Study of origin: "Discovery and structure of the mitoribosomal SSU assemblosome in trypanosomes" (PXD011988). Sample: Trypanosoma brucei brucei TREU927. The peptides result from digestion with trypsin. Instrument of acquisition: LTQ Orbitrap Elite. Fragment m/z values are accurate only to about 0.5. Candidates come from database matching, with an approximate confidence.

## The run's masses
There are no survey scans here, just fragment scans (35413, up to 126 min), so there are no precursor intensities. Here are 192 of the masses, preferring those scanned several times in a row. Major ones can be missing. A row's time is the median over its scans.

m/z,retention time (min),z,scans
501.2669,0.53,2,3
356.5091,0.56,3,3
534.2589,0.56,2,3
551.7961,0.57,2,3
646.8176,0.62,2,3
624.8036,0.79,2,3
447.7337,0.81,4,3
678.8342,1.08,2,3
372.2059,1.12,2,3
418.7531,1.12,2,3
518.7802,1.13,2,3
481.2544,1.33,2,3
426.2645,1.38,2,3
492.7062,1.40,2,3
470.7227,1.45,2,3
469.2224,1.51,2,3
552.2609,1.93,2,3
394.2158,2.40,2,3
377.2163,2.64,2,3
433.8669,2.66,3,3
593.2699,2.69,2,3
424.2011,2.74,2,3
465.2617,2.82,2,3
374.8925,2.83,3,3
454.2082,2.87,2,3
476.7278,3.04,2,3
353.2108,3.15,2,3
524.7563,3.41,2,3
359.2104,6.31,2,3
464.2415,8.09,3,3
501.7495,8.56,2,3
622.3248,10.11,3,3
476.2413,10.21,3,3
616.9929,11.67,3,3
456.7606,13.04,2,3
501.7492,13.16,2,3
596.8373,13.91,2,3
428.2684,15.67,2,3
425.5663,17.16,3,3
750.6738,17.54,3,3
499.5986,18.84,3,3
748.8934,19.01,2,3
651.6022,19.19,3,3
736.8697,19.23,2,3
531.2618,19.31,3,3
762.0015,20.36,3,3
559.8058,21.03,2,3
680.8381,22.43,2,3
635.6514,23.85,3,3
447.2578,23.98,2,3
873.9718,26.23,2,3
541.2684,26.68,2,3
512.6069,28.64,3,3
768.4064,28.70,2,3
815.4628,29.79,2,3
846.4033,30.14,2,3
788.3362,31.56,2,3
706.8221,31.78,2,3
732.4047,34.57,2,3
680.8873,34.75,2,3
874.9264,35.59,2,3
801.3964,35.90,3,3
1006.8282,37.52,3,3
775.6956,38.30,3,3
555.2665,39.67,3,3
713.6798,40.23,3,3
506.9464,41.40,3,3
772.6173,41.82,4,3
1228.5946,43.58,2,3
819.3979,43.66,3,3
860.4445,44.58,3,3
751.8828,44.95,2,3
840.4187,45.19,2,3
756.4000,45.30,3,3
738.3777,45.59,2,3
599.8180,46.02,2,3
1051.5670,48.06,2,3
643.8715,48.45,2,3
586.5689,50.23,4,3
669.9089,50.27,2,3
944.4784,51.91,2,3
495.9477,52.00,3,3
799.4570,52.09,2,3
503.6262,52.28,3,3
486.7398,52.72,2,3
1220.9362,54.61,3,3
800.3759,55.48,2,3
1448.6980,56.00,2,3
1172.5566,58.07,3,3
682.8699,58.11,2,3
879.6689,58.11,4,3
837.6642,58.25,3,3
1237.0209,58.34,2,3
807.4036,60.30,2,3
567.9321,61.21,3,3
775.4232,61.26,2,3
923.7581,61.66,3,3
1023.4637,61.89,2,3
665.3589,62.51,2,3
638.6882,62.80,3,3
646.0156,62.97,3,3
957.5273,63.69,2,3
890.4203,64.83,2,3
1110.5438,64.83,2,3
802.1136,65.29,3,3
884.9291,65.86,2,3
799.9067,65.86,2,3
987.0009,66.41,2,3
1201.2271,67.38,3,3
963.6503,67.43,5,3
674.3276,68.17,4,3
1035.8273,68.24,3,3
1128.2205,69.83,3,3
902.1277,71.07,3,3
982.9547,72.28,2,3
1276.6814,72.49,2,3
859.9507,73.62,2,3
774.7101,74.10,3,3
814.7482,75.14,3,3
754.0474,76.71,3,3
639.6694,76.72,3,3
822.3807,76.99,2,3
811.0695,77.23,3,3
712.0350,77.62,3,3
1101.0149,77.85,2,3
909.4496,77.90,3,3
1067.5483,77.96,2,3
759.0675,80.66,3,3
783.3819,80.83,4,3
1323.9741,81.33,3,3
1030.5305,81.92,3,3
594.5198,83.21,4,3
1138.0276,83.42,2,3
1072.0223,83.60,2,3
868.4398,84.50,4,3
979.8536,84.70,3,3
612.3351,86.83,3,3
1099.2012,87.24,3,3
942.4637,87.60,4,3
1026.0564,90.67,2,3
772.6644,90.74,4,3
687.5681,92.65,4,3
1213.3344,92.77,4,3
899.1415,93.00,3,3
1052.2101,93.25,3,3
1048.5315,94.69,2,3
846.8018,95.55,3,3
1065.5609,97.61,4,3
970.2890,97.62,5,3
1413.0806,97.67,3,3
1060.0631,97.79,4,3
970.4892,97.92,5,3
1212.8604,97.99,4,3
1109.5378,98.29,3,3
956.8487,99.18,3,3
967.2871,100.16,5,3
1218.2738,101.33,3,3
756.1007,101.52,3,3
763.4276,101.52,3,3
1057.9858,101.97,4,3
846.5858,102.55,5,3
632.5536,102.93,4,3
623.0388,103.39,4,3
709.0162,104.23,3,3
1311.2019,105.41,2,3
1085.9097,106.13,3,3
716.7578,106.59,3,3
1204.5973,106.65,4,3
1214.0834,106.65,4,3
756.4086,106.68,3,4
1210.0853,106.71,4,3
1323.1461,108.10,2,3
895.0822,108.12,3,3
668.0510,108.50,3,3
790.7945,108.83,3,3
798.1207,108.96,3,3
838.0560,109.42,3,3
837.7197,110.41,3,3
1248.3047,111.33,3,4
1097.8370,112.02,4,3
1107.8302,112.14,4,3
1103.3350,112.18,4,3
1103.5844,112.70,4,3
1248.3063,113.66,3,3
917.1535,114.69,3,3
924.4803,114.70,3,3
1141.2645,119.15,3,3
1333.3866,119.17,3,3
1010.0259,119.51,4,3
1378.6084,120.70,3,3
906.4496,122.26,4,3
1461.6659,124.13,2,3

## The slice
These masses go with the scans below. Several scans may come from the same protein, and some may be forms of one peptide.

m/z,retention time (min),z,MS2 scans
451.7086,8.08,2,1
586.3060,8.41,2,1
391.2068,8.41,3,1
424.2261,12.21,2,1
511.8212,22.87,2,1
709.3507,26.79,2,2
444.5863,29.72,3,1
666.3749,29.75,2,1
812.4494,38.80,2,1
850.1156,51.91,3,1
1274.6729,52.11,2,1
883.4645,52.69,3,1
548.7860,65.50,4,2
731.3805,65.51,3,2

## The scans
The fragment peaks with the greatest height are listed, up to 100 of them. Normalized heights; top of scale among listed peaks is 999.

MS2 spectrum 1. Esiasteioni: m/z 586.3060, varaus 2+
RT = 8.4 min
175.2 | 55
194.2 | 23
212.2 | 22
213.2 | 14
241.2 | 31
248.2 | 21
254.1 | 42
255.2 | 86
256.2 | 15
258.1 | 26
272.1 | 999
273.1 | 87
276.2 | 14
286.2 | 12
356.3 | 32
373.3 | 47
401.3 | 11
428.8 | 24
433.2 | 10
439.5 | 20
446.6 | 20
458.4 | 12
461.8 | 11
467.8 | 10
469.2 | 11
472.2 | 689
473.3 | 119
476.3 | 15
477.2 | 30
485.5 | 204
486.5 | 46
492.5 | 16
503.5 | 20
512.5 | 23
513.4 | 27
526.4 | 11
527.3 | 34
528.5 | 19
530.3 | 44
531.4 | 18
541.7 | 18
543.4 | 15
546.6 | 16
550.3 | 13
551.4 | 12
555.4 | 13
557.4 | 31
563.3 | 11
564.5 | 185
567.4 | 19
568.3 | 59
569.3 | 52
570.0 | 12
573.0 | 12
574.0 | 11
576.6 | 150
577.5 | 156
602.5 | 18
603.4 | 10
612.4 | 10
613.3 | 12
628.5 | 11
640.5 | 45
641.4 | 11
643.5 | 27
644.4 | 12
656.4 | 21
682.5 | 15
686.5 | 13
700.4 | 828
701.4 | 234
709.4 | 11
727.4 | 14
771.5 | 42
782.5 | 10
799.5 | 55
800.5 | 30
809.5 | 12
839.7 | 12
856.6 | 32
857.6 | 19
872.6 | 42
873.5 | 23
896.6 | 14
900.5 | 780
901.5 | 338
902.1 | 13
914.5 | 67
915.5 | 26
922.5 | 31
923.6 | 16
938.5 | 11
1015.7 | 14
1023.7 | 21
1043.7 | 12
Fragment annotation: 175.2 y1, 272.1 y2, 472.2 y4, 799.5 y7, 914.5 y8, 258.1 b2, 373.3 b3, 700.4 b6, 771.5 b7, 900.5 b8, 254.1 y2-H2O, 255.2 y2-NH3, 241.2 b2-NH3, 356.3 b3-NH3, 568.3 b5-NH3, 557.4 a5, 872.6 a8, 577.5 precursor-H2O^2+, 473.3 y4 iso1, 701.4 b6 iso1, 800.5 y7 iso1, 901.5 b8 iso1, 915.5 y8 iso1
Ranked matches:
1) TRDLVDAEPR: 99%

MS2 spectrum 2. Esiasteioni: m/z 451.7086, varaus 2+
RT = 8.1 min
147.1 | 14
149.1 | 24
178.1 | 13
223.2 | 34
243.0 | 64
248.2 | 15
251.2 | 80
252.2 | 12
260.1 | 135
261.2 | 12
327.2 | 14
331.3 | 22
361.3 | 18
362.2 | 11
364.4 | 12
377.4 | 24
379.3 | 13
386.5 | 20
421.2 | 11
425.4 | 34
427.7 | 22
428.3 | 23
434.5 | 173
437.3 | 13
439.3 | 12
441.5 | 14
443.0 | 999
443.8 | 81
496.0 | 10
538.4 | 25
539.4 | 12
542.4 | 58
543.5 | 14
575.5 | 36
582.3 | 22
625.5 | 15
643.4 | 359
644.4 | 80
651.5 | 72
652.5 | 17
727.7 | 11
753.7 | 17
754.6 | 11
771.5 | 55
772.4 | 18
Fragment annotation: 542.4 y4, 643.4 y5, 771.5 y6, 260.1 b2, 377.4 y6-H2O^2+, 443.0 precursor-H2O^2+, 543.5 y4 iso1, 644.4 y5 iso1, 772.4 y6 iso1
Ranked matches:
1) MQTYMTK: 99%

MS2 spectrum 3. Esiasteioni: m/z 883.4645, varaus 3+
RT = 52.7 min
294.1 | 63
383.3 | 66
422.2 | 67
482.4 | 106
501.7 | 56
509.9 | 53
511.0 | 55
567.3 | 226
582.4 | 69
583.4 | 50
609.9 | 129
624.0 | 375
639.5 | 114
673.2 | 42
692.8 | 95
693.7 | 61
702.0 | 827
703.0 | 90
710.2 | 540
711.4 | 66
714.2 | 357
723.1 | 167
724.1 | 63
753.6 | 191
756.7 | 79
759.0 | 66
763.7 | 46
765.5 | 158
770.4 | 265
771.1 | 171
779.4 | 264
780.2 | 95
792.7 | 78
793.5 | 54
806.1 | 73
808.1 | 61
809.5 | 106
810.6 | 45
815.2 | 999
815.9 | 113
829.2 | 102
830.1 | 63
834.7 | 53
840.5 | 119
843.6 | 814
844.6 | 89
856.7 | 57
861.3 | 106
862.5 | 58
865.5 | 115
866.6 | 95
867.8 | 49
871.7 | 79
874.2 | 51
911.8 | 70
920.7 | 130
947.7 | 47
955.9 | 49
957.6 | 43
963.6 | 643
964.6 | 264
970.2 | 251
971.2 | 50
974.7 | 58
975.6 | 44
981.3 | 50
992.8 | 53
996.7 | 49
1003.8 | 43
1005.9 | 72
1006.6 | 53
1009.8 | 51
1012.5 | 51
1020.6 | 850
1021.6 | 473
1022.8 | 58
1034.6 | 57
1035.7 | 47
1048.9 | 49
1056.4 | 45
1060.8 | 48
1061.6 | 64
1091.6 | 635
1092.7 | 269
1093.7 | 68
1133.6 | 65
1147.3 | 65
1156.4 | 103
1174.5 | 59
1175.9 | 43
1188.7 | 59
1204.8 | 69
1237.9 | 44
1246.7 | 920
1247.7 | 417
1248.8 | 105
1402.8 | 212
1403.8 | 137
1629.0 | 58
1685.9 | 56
Fragment annotation: 639.5 y5, 809.5 y7, 963.6 y9, 1020.6 y10, 1091.6 y11, 1204.8 y12, 1402.8 y14, 702.0 y14^2+, 992.8 y19^2+, 865.5 b8, 1133.6 b10, 567.3 b10^2+, 1246.7 b11, 624.0 b11^2+, 723.1 b13^2+, 779.4 b14^2+, 815.2 b15^2+, 1685.9 b16, 843.6 b16^2+, 920.7 b18^2+, 970.2 b19^2+, 1156.4 b23^2+, 1237.9 b24^2+, 770.4 b14-H2O^2+, 482.4 y9^2+ or b13^3+, 810.6 y7 iso1, 964.6 y9 iso1, 1021.6 y10 iso1, 1092.7 y11 iso1, 1247.7 b11 iso1, 1403.8 y14 iso1
Ranked matches:
1) TVVDLHAEHMIPTIAGPGVATSLYR: 99%

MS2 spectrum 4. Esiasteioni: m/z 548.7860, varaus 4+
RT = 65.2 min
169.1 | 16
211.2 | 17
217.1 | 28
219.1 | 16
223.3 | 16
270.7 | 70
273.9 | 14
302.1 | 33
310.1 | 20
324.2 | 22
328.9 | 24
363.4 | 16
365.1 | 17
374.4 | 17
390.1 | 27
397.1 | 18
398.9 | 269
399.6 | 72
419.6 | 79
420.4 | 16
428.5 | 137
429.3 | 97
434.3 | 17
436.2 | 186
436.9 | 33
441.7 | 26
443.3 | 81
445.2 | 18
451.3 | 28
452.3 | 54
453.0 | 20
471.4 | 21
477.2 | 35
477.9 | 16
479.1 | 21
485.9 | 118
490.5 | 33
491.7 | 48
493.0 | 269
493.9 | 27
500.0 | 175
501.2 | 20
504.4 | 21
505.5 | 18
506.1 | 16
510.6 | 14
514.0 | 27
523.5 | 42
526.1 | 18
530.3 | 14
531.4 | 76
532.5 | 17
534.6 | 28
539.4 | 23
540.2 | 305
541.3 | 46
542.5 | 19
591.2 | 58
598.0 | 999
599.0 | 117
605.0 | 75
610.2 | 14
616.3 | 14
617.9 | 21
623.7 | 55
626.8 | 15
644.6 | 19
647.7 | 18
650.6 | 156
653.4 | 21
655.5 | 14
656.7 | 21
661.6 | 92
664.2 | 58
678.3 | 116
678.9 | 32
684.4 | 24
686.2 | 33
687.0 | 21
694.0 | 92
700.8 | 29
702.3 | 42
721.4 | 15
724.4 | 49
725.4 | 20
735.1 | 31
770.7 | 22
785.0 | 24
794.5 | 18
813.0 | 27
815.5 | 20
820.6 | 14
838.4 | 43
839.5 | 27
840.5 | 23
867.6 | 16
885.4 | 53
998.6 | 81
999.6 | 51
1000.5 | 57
Fragment annotation: 443.3 y3, 540.2 y4, 653.4 y5, 724.4 y6, 436.2 y7^2+, 493.0 y8^2+, 598.0 y10^2+, 398.9 y10^3+, 678.3 y11^2+, 694.0 y17^3+, 838.4 b7, 998.6 b8, 500.0 b8^2+, 605.0 b10^2+, 661.6 b11^2+, 541.3 y4 iso1, 839.5 b7 iso1, 999.6 b8 iso1
Ranked matches:
1) LMEHVDLC(cam)PLLFAIPHMR: 99%

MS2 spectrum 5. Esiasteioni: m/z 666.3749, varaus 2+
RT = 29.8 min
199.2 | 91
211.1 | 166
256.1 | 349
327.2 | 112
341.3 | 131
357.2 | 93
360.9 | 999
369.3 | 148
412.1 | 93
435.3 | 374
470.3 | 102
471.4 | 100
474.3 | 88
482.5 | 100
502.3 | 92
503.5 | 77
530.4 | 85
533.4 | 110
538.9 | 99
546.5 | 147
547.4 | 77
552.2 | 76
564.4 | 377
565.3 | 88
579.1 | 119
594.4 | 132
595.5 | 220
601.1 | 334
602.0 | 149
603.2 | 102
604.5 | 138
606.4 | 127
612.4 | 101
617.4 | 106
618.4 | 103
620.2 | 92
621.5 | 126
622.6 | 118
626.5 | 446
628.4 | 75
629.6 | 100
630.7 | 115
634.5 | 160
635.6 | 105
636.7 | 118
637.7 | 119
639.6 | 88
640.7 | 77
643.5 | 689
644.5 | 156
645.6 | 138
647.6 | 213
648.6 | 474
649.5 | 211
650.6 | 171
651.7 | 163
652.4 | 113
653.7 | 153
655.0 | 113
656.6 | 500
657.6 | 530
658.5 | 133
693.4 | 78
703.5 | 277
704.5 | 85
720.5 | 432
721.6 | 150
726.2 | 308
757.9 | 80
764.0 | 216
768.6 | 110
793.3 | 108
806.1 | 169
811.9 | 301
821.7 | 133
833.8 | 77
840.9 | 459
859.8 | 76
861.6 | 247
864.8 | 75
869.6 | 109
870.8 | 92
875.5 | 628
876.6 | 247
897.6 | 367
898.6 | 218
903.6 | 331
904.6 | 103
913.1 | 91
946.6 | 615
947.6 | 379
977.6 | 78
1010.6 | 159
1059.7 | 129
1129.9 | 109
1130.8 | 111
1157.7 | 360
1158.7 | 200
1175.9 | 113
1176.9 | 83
Fragment annotation: 435.3 y3, 564.4 y4, 720.5 y5, 482.5 y8^2+, 538.9 y9^2+, 595.5 y10^2+, 256.1 b3, 369.3 b4, 612.4 b7, 897.6 b9, 1010.6 b10, 1157.7 b11, 594.4 b7-H2O, 341.3 a4, 657.6 precursor-H2O^2+, 565.3 y4 iso1, 721.6 y5 iso1, 898.6 b9 iso1, 1158.7 b11 iso1
Ranked matches:
1) AALIAGDRELFR: 99%

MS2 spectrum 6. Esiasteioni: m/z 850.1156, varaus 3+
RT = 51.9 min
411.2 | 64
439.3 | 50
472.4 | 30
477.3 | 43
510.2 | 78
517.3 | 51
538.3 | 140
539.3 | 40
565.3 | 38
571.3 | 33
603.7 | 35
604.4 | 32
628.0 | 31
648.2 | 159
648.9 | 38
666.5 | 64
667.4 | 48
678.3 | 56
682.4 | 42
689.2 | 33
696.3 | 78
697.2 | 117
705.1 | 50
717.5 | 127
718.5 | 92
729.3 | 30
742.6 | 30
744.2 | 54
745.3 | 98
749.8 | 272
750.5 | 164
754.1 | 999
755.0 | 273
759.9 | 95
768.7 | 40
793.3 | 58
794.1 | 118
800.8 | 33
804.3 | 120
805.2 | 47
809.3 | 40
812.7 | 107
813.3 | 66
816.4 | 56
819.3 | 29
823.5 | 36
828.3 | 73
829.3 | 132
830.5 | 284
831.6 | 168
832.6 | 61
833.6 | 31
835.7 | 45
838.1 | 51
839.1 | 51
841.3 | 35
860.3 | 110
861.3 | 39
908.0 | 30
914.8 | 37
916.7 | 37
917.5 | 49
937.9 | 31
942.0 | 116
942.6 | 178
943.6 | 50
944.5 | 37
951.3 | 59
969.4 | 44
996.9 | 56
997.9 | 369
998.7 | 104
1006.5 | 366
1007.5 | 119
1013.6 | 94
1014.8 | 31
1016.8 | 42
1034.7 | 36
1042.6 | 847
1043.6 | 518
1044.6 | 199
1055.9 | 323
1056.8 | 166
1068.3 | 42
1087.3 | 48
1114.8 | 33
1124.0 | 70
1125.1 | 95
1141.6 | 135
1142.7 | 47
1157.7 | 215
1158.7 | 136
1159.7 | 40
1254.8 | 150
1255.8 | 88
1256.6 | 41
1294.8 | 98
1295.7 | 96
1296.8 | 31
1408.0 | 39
Fragment annotation: 517.3 y4, 717.5 y6, 830.5 y7, 1042.6 y9, 1157.7 y10, 1294.8 y11, 648.2 y11^2+, 804.3 y14^2+, 942.0 y16^2+, 1006.5 y17^2+, 1055.9 y18^2+, 812.7 y21^3+, 439.3 b4, 538.3 b5, 666.5 b6, 829.3 b7, 1013.6 b9, 1141.6 b10, 1254.8 b11, 628.0 b11^2+, 754.1 b13^2+, 916.7 b16^2+, 749.8 b20^3+ or y19^3+, 860.3 b15^2+ or y15^2+, 539.3 b5 iso1, 831.6 y7 iso1, 1014.8 b9 iso1, 1043.6 y9 iso1, 1142.7 b10 iso1, 1158.7 y10 iso1, 1255.8 b11 iso1, 1295.7 y11 iso1
Ranked matches:
1) LGMHVQYLAQLHDPDISLTIQR: 99%

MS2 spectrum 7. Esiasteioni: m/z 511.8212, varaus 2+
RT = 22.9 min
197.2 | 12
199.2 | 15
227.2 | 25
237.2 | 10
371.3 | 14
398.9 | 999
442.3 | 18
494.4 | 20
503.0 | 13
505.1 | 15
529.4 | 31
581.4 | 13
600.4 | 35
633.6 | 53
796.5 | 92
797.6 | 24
Fragment annotation: 371.3 y3, 442.3 y4, 529.4 y5, 600.4 y6, 796.5 y8, 398.9 y8^2+, 227.2 b2, 494.4 b5, 581.4 b6, 199.2 a2, 797.6 y8 iso1
Ranked matches:
1) LLPVASAPVR: 99%

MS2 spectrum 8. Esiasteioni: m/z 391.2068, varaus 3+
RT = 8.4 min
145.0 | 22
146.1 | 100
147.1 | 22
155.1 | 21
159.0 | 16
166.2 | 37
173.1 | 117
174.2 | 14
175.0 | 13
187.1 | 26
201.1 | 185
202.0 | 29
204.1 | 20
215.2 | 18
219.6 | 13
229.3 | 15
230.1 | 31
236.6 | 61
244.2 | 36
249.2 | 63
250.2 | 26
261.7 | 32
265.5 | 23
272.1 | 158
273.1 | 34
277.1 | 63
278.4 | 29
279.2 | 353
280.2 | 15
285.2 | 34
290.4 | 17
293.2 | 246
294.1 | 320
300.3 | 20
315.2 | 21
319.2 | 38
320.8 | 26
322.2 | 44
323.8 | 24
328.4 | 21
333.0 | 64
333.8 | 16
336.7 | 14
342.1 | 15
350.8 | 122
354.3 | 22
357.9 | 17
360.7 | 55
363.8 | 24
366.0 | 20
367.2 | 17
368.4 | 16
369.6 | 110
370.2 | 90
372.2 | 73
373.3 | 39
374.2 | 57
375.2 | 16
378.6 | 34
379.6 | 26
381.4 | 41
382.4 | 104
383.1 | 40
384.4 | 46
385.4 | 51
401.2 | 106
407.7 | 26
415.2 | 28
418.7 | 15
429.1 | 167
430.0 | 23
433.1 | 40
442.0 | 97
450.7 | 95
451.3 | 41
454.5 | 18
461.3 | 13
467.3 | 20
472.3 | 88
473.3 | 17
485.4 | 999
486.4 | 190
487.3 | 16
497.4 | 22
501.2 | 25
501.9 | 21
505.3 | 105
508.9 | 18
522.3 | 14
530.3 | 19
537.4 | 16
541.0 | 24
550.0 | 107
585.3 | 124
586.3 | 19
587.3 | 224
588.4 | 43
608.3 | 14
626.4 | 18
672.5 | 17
Fragment annotation: 272.1 y2, 401.2 y3, 201.1 y3^2+, 472.3 y4, 587.3 y5, 294.1 y5^2+, 585.3 b5, 293.2 b5^2+, 350.8 b6^2+, 450.7 b8^2+, 442.0 b8-H2O^2+, 473.3 y4 iso1, 586.3 b5 iso1, 588.4 y5 iso1
Ranked matches:
1) TRDLVDAEPR: 99%

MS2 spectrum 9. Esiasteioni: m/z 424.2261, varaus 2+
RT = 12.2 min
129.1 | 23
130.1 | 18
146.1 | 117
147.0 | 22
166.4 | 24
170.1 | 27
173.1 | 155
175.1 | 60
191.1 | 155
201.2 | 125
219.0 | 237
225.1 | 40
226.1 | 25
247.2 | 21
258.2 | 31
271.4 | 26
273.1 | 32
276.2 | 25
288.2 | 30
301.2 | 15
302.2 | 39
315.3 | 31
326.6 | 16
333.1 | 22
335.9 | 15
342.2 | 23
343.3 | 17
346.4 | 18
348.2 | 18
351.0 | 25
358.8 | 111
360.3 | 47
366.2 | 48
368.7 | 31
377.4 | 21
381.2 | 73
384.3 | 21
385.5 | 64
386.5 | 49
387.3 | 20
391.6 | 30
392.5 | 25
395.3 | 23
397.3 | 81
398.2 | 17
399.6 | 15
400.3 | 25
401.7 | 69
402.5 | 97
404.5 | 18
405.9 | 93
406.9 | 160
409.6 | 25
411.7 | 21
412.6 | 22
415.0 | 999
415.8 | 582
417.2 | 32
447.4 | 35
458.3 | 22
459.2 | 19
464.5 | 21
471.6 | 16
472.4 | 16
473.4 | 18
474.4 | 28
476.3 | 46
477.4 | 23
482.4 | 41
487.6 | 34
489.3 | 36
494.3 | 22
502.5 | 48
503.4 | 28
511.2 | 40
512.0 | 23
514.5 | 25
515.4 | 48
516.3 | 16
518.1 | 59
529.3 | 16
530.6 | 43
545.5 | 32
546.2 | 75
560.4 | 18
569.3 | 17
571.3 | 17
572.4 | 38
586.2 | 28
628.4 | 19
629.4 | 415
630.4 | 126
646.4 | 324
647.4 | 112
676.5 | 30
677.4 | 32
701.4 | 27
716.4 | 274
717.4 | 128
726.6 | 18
Fragment annotation: 175.1 y1, 288.2 y2, 458.3 y4, 515.4 y5, 572.4 y6, 629.4 y7, 716.4 y8, 358.8 y8^2+, 219.0 b2, 333.1 b4, 201.2 b2-H2O, 191.1 a2, 415.0 precursor-H2O^2+, 516.3 y5 iso1, 630.4 y7 iso1, 717.4 y8 iso1
Ranked matches:
1) MSGGGGLLR: 99%

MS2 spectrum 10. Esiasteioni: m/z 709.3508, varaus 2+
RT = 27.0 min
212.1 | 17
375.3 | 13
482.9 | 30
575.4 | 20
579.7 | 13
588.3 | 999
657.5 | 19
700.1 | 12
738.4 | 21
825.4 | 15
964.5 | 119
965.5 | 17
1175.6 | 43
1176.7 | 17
Fragment annotation: 375.3 y3, 575.4 y5, 738.4 y6, 964.5 y8, 482.9 y8^2+, 1175.6 y10, 588.3 y10^2+, 825.4 b7-H2O, 965.5 y8 iso1, 1176.7 y10 iso1
Ranked matches:
1) EIPNPEYTVAER: 90%

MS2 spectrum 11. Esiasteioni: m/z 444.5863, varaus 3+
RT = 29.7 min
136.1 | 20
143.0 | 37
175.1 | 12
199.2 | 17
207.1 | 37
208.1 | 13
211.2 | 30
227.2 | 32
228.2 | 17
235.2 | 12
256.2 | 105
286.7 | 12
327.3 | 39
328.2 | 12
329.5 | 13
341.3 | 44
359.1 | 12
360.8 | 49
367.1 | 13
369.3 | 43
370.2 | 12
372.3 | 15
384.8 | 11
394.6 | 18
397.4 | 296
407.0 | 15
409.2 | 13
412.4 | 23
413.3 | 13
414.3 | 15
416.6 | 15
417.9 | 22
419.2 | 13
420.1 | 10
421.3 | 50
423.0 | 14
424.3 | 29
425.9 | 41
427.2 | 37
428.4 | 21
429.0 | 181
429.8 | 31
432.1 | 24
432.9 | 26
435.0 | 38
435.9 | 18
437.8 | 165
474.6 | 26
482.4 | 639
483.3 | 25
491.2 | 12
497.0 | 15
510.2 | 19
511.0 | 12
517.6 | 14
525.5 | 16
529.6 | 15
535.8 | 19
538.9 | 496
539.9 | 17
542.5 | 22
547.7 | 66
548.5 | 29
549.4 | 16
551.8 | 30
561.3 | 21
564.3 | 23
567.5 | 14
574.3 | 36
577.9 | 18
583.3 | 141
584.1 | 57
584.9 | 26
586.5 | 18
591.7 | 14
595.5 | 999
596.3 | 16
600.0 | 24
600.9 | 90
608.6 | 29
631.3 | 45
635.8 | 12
Same neutral mass as scan 5, in a different charge state and at about the same time. Shared peaks include that scan's b3, b4, y4, y8^2+, y9^2+ and y10^2+.
Fragment annotation: 564.3 y4, 482.4 y8^2+, 538.9 y9^2+, 595.5 y10^2+, 397.4 y10^3+, 143.0 b2, 256.2 b3, 369.3 b4, 437.8 y7-H2O^2+, 370.2 b4 iso1
Ranked matches:
1) AALIAGDRELFR: 99%

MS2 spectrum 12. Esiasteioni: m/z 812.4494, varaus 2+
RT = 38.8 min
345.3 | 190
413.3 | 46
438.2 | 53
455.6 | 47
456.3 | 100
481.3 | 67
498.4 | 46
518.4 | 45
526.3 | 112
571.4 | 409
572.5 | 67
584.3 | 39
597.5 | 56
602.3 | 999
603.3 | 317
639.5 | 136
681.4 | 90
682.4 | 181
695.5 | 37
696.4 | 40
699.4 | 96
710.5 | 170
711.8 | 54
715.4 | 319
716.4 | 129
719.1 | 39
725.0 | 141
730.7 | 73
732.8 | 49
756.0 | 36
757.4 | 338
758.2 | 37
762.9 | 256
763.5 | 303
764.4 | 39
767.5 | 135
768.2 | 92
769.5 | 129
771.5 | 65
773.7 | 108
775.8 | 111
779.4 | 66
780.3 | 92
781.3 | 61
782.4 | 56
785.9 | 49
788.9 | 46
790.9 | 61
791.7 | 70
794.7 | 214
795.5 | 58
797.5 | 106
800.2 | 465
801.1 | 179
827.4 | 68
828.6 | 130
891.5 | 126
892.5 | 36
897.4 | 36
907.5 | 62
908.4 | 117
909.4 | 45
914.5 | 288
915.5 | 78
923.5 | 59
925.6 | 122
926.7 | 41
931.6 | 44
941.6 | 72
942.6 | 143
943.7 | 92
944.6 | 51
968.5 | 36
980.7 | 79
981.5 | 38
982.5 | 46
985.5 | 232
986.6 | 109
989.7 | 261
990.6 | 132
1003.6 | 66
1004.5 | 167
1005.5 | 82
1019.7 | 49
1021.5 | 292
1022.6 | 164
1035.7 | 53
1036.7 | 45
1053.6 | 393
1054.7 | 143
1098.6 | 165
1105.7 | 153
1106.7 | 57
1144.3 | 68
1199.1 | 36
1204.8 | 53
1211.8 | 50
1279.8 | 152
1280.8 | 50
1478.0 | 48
Fragment annotation: 345.3 y3, 571.4 y5, 699.4 y6, 827.4 y7, 914.5 y8, 985.5 y9, 1098.6 y10, 1211.8 y11, 756.0 y14^2+, 413.3 b4, 526.3 b5, 639.5 b6, 710.5 b7, 797.5 b8, 925.6 b9, 1053.6 b10, 1279.8 b12, 456.3 y4-H2O, 681.4 y6-H2O, 682.4 y6-NH3, 897.4 y8-NH3, 968.5 y9-NH3, 907.5 b9-H2O, 1035.7 b10-H2O, 498.4 a5, 769.5 a8, 572.5 y5 iso1, 915.5 y8 iso1, 926.7 b9 iso1, 986.6 y9 iso1, 1054.7 b10 iso1, 1280.8 b12 iso1
Ranked matches:
1) LADLLLASQQPEPTK: 99%

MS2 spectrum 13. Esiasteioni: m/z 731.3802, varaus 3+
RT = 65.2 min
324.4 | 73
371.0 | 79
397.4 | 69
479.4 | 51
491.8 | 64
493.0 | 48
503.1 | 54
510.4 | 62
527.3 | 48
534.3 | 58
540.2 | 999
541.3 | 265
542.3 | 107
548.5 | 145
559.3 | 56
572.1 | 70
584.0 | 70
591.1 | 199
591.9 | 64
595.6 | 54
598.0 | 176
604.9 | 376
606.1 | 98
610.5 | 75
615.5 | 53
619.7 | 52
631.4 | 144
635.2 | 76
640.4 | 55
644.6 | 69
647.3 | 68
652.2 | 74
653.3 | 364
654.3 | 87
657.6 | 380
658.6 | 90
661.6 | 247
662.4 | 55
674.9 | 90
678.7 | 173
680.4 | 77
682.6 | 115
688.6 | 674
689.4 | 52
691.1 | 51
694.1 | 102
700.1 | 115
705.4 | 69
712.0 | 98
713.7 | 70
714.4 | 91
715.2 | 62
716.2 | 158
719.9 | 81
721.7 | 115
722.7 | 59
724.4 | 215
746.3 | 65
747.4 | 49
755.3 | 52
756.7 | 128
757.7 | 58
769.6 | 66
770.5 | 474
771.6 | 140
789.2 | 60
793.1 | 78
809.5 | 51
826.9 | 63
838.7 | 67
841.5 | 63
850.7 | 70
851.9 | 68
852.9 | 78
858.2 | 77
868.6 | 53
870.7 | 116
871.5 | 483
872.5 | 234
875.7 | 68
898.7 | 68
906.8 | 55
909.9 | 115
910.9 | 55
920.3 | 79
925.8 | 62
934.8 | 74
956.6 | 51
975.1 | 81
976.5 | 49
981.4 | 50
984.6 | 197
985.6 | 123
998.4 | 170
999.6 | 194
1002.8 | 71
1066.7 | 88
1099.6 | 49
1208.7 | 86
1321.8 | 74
Same neutral mass as scan 4, at another charge and at about the same time. The peaks in common include that scan's b8, b10^2+, b11^2+, y4, y5, y6, y10^2+ and y17^3+.
Fragment annotation: 540.2 y4, 653.3 y5, 724.4 y6, 871.5 y7, 984.6 y8, 598.0 y10^2+, 841.5 y14^2+, 909.9 y15^2+, 694.1 y17^3+, 610.5 b5, 998.4 b8, 548.5 b9^2+, 1208.7 b10, 604.9 b10^2+, 1321.8 b11, 661.6 b11^2+, 770.5 b13^2+, 541.3 y4 iso1, 654.3 y5 iso1, 872.5 y7 iso1, 985.6 y8 iso1
Ranked matches:
1) LMEHVDLC(cam)PLLFAIPHMR: 99%

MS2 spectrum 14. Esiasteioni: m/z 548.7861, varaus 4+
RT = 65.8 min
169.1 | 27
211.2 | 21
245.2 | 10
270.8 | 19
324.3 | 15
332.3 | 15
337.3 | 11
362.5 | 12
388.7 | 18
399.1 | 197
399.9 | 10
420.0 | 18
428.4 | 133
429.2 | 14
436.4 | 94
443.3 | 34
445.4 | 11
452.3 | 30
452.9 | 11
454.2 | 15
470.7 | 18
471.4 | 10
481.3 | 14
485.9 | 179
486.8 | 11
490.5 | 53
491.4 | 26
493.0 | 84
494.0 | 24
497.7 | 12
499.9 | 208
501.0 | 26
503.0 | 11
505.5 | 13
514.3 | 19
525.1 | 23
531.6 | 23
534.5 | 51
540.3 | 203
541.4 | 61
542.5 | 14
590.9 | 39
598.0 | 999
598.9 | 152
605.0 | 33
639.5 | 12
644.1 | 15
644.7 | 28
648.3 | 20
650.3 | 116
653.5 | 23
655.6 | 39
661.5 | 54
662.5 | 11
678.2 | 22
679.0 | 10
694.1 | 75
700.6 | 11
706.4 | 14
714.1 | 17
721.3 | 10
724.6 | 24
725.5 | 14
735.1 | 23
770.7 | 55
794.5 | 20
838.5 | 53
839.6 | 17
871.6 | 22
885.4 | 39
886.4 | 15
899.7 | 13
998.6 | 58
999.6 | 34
The same precursor as scan 4. The peaks in common include scan 4's y4, y5, y6, y7^2+, y8^2+, y10^2+, y10^3+ and y11^2+.
Fragment annotation: 443.3 y3, 540.3 y4, 653.5 y5, 724.6 y6, 871.6 y7, 436.4 y7^2+, 493.0 y8^2+, 598.0 y10^2+, 399.1 y10^3+, 678.2 y11^2+, 650.3 y16^3+, 838.5 b7, 998.6 b8, 499.9 b8^2+, 605.0 b10^2+, 661.5 b11^2+, 770.7 b13^2+, 541.4 y4 iso1, 839.6 b7 iso1, 999.6 b8 iso1
Ranked matches:
1) LMEHVDLC(cam)PLLFAIPHMR: 99%

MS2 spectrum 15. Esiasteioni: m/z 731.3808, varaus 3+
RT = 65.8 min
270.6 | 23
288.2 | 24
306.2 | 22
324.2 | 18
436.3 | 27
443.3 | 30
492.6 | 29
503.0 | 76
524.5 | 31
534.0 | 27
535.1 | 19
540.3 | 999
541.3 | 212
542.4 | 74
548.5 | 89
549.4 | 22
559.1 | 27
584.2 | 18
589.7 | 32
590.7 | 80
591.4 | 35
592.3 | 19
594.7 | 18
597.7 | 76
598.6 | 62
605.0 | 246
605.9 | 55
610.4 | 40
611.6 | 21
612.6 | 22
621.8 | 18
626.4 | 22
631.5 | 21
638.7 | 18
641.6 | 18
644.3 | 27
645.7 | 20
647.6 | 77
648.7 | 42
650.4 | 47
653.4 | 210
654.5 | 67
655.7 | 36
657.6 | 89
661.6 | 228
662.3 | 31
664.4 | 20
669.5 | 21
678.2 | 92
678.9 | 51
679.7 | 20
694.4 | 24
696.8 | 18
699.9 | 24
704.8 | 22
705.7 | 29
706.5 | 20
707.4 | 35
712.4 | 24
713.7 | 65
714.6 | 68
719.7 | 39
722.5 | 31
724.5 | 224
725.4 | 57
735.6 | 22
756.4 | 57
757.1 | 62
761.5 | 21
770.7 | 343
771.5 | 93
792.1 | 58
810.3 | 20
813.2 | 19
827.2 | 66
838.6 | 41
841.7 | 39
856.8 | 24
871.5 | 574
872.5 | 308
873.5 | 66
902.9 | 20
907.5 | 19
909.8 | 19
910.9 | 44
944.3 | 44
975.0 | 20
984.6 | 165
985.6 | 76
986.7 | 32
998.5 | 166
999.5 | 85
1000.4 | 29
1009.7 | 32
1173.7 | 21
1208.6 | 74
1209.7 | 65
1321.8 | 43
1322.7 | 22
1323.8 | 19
Same precursor as scan 13. The peaks in common include scan 13's b11, b11^2+, b13^2+, y4, y5, y6, y7 and y8.
Fragment annotation: 306.2 y2, 443.3 y3, 540.3 y4, 653.4 y5, 724.5 y6, 871.5 y7, 984.6 y8, 678.2 y11^2+, 792.1 y13^2+, 610.4 b5, 838.6 b7, 998.5 b8, 548.5 b9^2+, 1208.6 b10, 605.0 b10^2+, 1321.8 b11, 661.6 b11^2+, 770.7 b13^2+, 288.2 y2-H2O, 541.3 y4 iso1, 611.6 b5 iso1, 654.5 y5 iso1, 872.5 y7 iso1, 985.6 y8 iso1, 999.5 b8 iso1, 1209.7 b10 iso1, 1322.7 b11 iso1
Ranked matches:
1) LMEHVDLC(cam)PLLFAIPHMR: 90%

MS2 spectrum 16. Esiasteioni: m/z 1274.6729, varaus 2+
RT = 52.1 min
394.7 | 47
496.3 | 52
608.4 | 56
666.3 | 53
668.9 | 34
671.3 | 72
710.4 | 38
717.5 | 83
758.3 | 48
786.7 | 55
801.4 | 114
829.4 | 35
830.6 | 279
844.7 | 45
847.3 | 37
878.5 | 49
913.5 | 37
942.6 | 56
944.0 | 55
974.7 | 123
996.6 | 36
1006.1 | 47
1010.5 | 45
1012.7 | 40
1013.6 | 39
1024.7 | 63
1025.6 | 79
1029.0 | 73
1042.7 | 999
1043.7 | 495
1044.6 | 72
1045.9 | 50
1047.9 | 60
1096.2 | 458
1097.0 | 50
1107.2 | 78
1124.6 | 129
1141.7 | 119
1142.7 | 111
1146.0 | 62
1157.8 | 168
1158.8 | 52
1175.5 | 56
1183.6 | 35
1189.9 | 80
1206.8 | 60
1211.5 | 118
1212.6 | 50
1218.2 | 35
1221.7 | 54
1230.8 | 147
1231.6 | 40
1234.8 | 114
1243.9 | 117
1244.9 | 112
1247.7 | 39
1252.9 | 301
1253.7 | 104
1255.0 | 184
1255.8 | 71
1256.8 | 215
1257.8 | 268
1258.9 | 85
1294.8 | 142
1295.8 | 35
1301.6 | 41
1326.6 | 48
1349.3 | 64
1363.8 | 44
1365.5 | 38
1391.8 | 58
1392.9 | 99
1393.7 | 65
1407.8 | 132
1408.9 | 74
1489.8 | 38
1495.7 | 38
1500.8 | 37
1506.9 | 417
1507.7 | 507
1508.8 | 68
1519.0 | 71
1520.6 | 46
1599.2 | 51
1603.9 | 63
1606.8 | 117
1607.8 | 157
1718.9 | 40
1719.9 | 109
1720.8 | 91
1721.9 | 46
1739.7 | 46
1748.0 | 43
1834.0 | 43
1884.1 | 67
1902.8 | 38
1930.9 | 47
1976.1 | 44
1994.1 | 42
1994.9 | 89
Same neutral mass as scan 6, in a different charge state and at about the same time. The peaks in common include that scan's b7, b9, b10, y6, y7, y9, y10 and y11.
Fragment annotation: 717.5 y6, 830.6 y7, 1042.7 y9, 1157.8 y10, 1294.8 y11, 1407.8 y12, 1606.8 y14, 1719.9 y15, 1218.2 y21^2+, 666.3 b6, 829.4 b7, 942.6 b8, 1013.6 b9, 1141.7 b10, 1391.8 b12, 1506.9 b13, 1603.9 b14, 1718.9 b15, 1024.7 y9-H2O, 1025.6 y9-NH3, 1994.1 y17-NH3, 996.6 b9-NH3, 1124.6 b10-NH3, 1489.8 b13-NH3, 801.4 a7, 1363.8 a12, 1043.7 y9 iso1, 1158.8 y10 iso1, 1295.8 y11 iso1, 1408.9 y12 iso1, 1720.8 y15 iso1
Ranked matches:
1) LGMHVQYLAQLHDPDISLTIQR: 99%

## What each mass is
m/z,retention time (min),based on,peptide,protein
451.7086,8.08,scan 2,MQTYMTK,Tb08.28L1.320
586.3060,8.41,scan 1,TRDLVDAEPR,Tb08.28L1.320
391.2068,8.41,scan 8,TRDLVDAEPR,Tb08.28L1.320
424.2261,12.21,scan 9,MSGGGGLLR,Tb08.28L1.320
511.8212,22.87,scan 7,LLPVASAPVR,Tb08.28L1.320
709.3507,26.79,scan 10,EIPNPEYTVAER,Tb08.28L1.320
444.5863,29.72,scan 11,AALIAGDRELFR,Tb08.28L1.320
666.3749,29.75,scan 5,AALIAGDRELFR,Tb08.28L1.320
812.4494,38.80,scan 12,LADLLLASQQPEPTK,Tb08.28L1.320
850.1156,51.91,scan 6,LGMHVQYLAQLHDPDISLTIQR,Tb08.28L1.320
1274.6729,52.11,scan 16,LGMHVQYLAQLHDPDISLTIQR,Tb08.28L1.320
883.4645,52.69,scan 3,TVVDLHAEHMIPTIAGPGVATSLYR,Tb08.28L1.320
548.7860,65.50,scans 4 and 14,LMEHVDLC(cam)PLLFAIPHMR,Tb08.28L1.320
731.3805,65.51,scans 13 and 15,LMEHVDLC(cam)PLLFAIPHMR,Tb08.28L1.320

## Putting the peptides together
- Scans 1, 2, 3, 4, 5, 6, 7, 8, 9, 10, 11, 12, 13, 14, 15 and 16: 10 peptides of Uncharacterized protein (Tb08.28L1.320, Q57YY3). These scans cover residues 388-430, 487-495, 540-554, 561-604, 610-621, 632-638 and 645-654 of its 691 residues.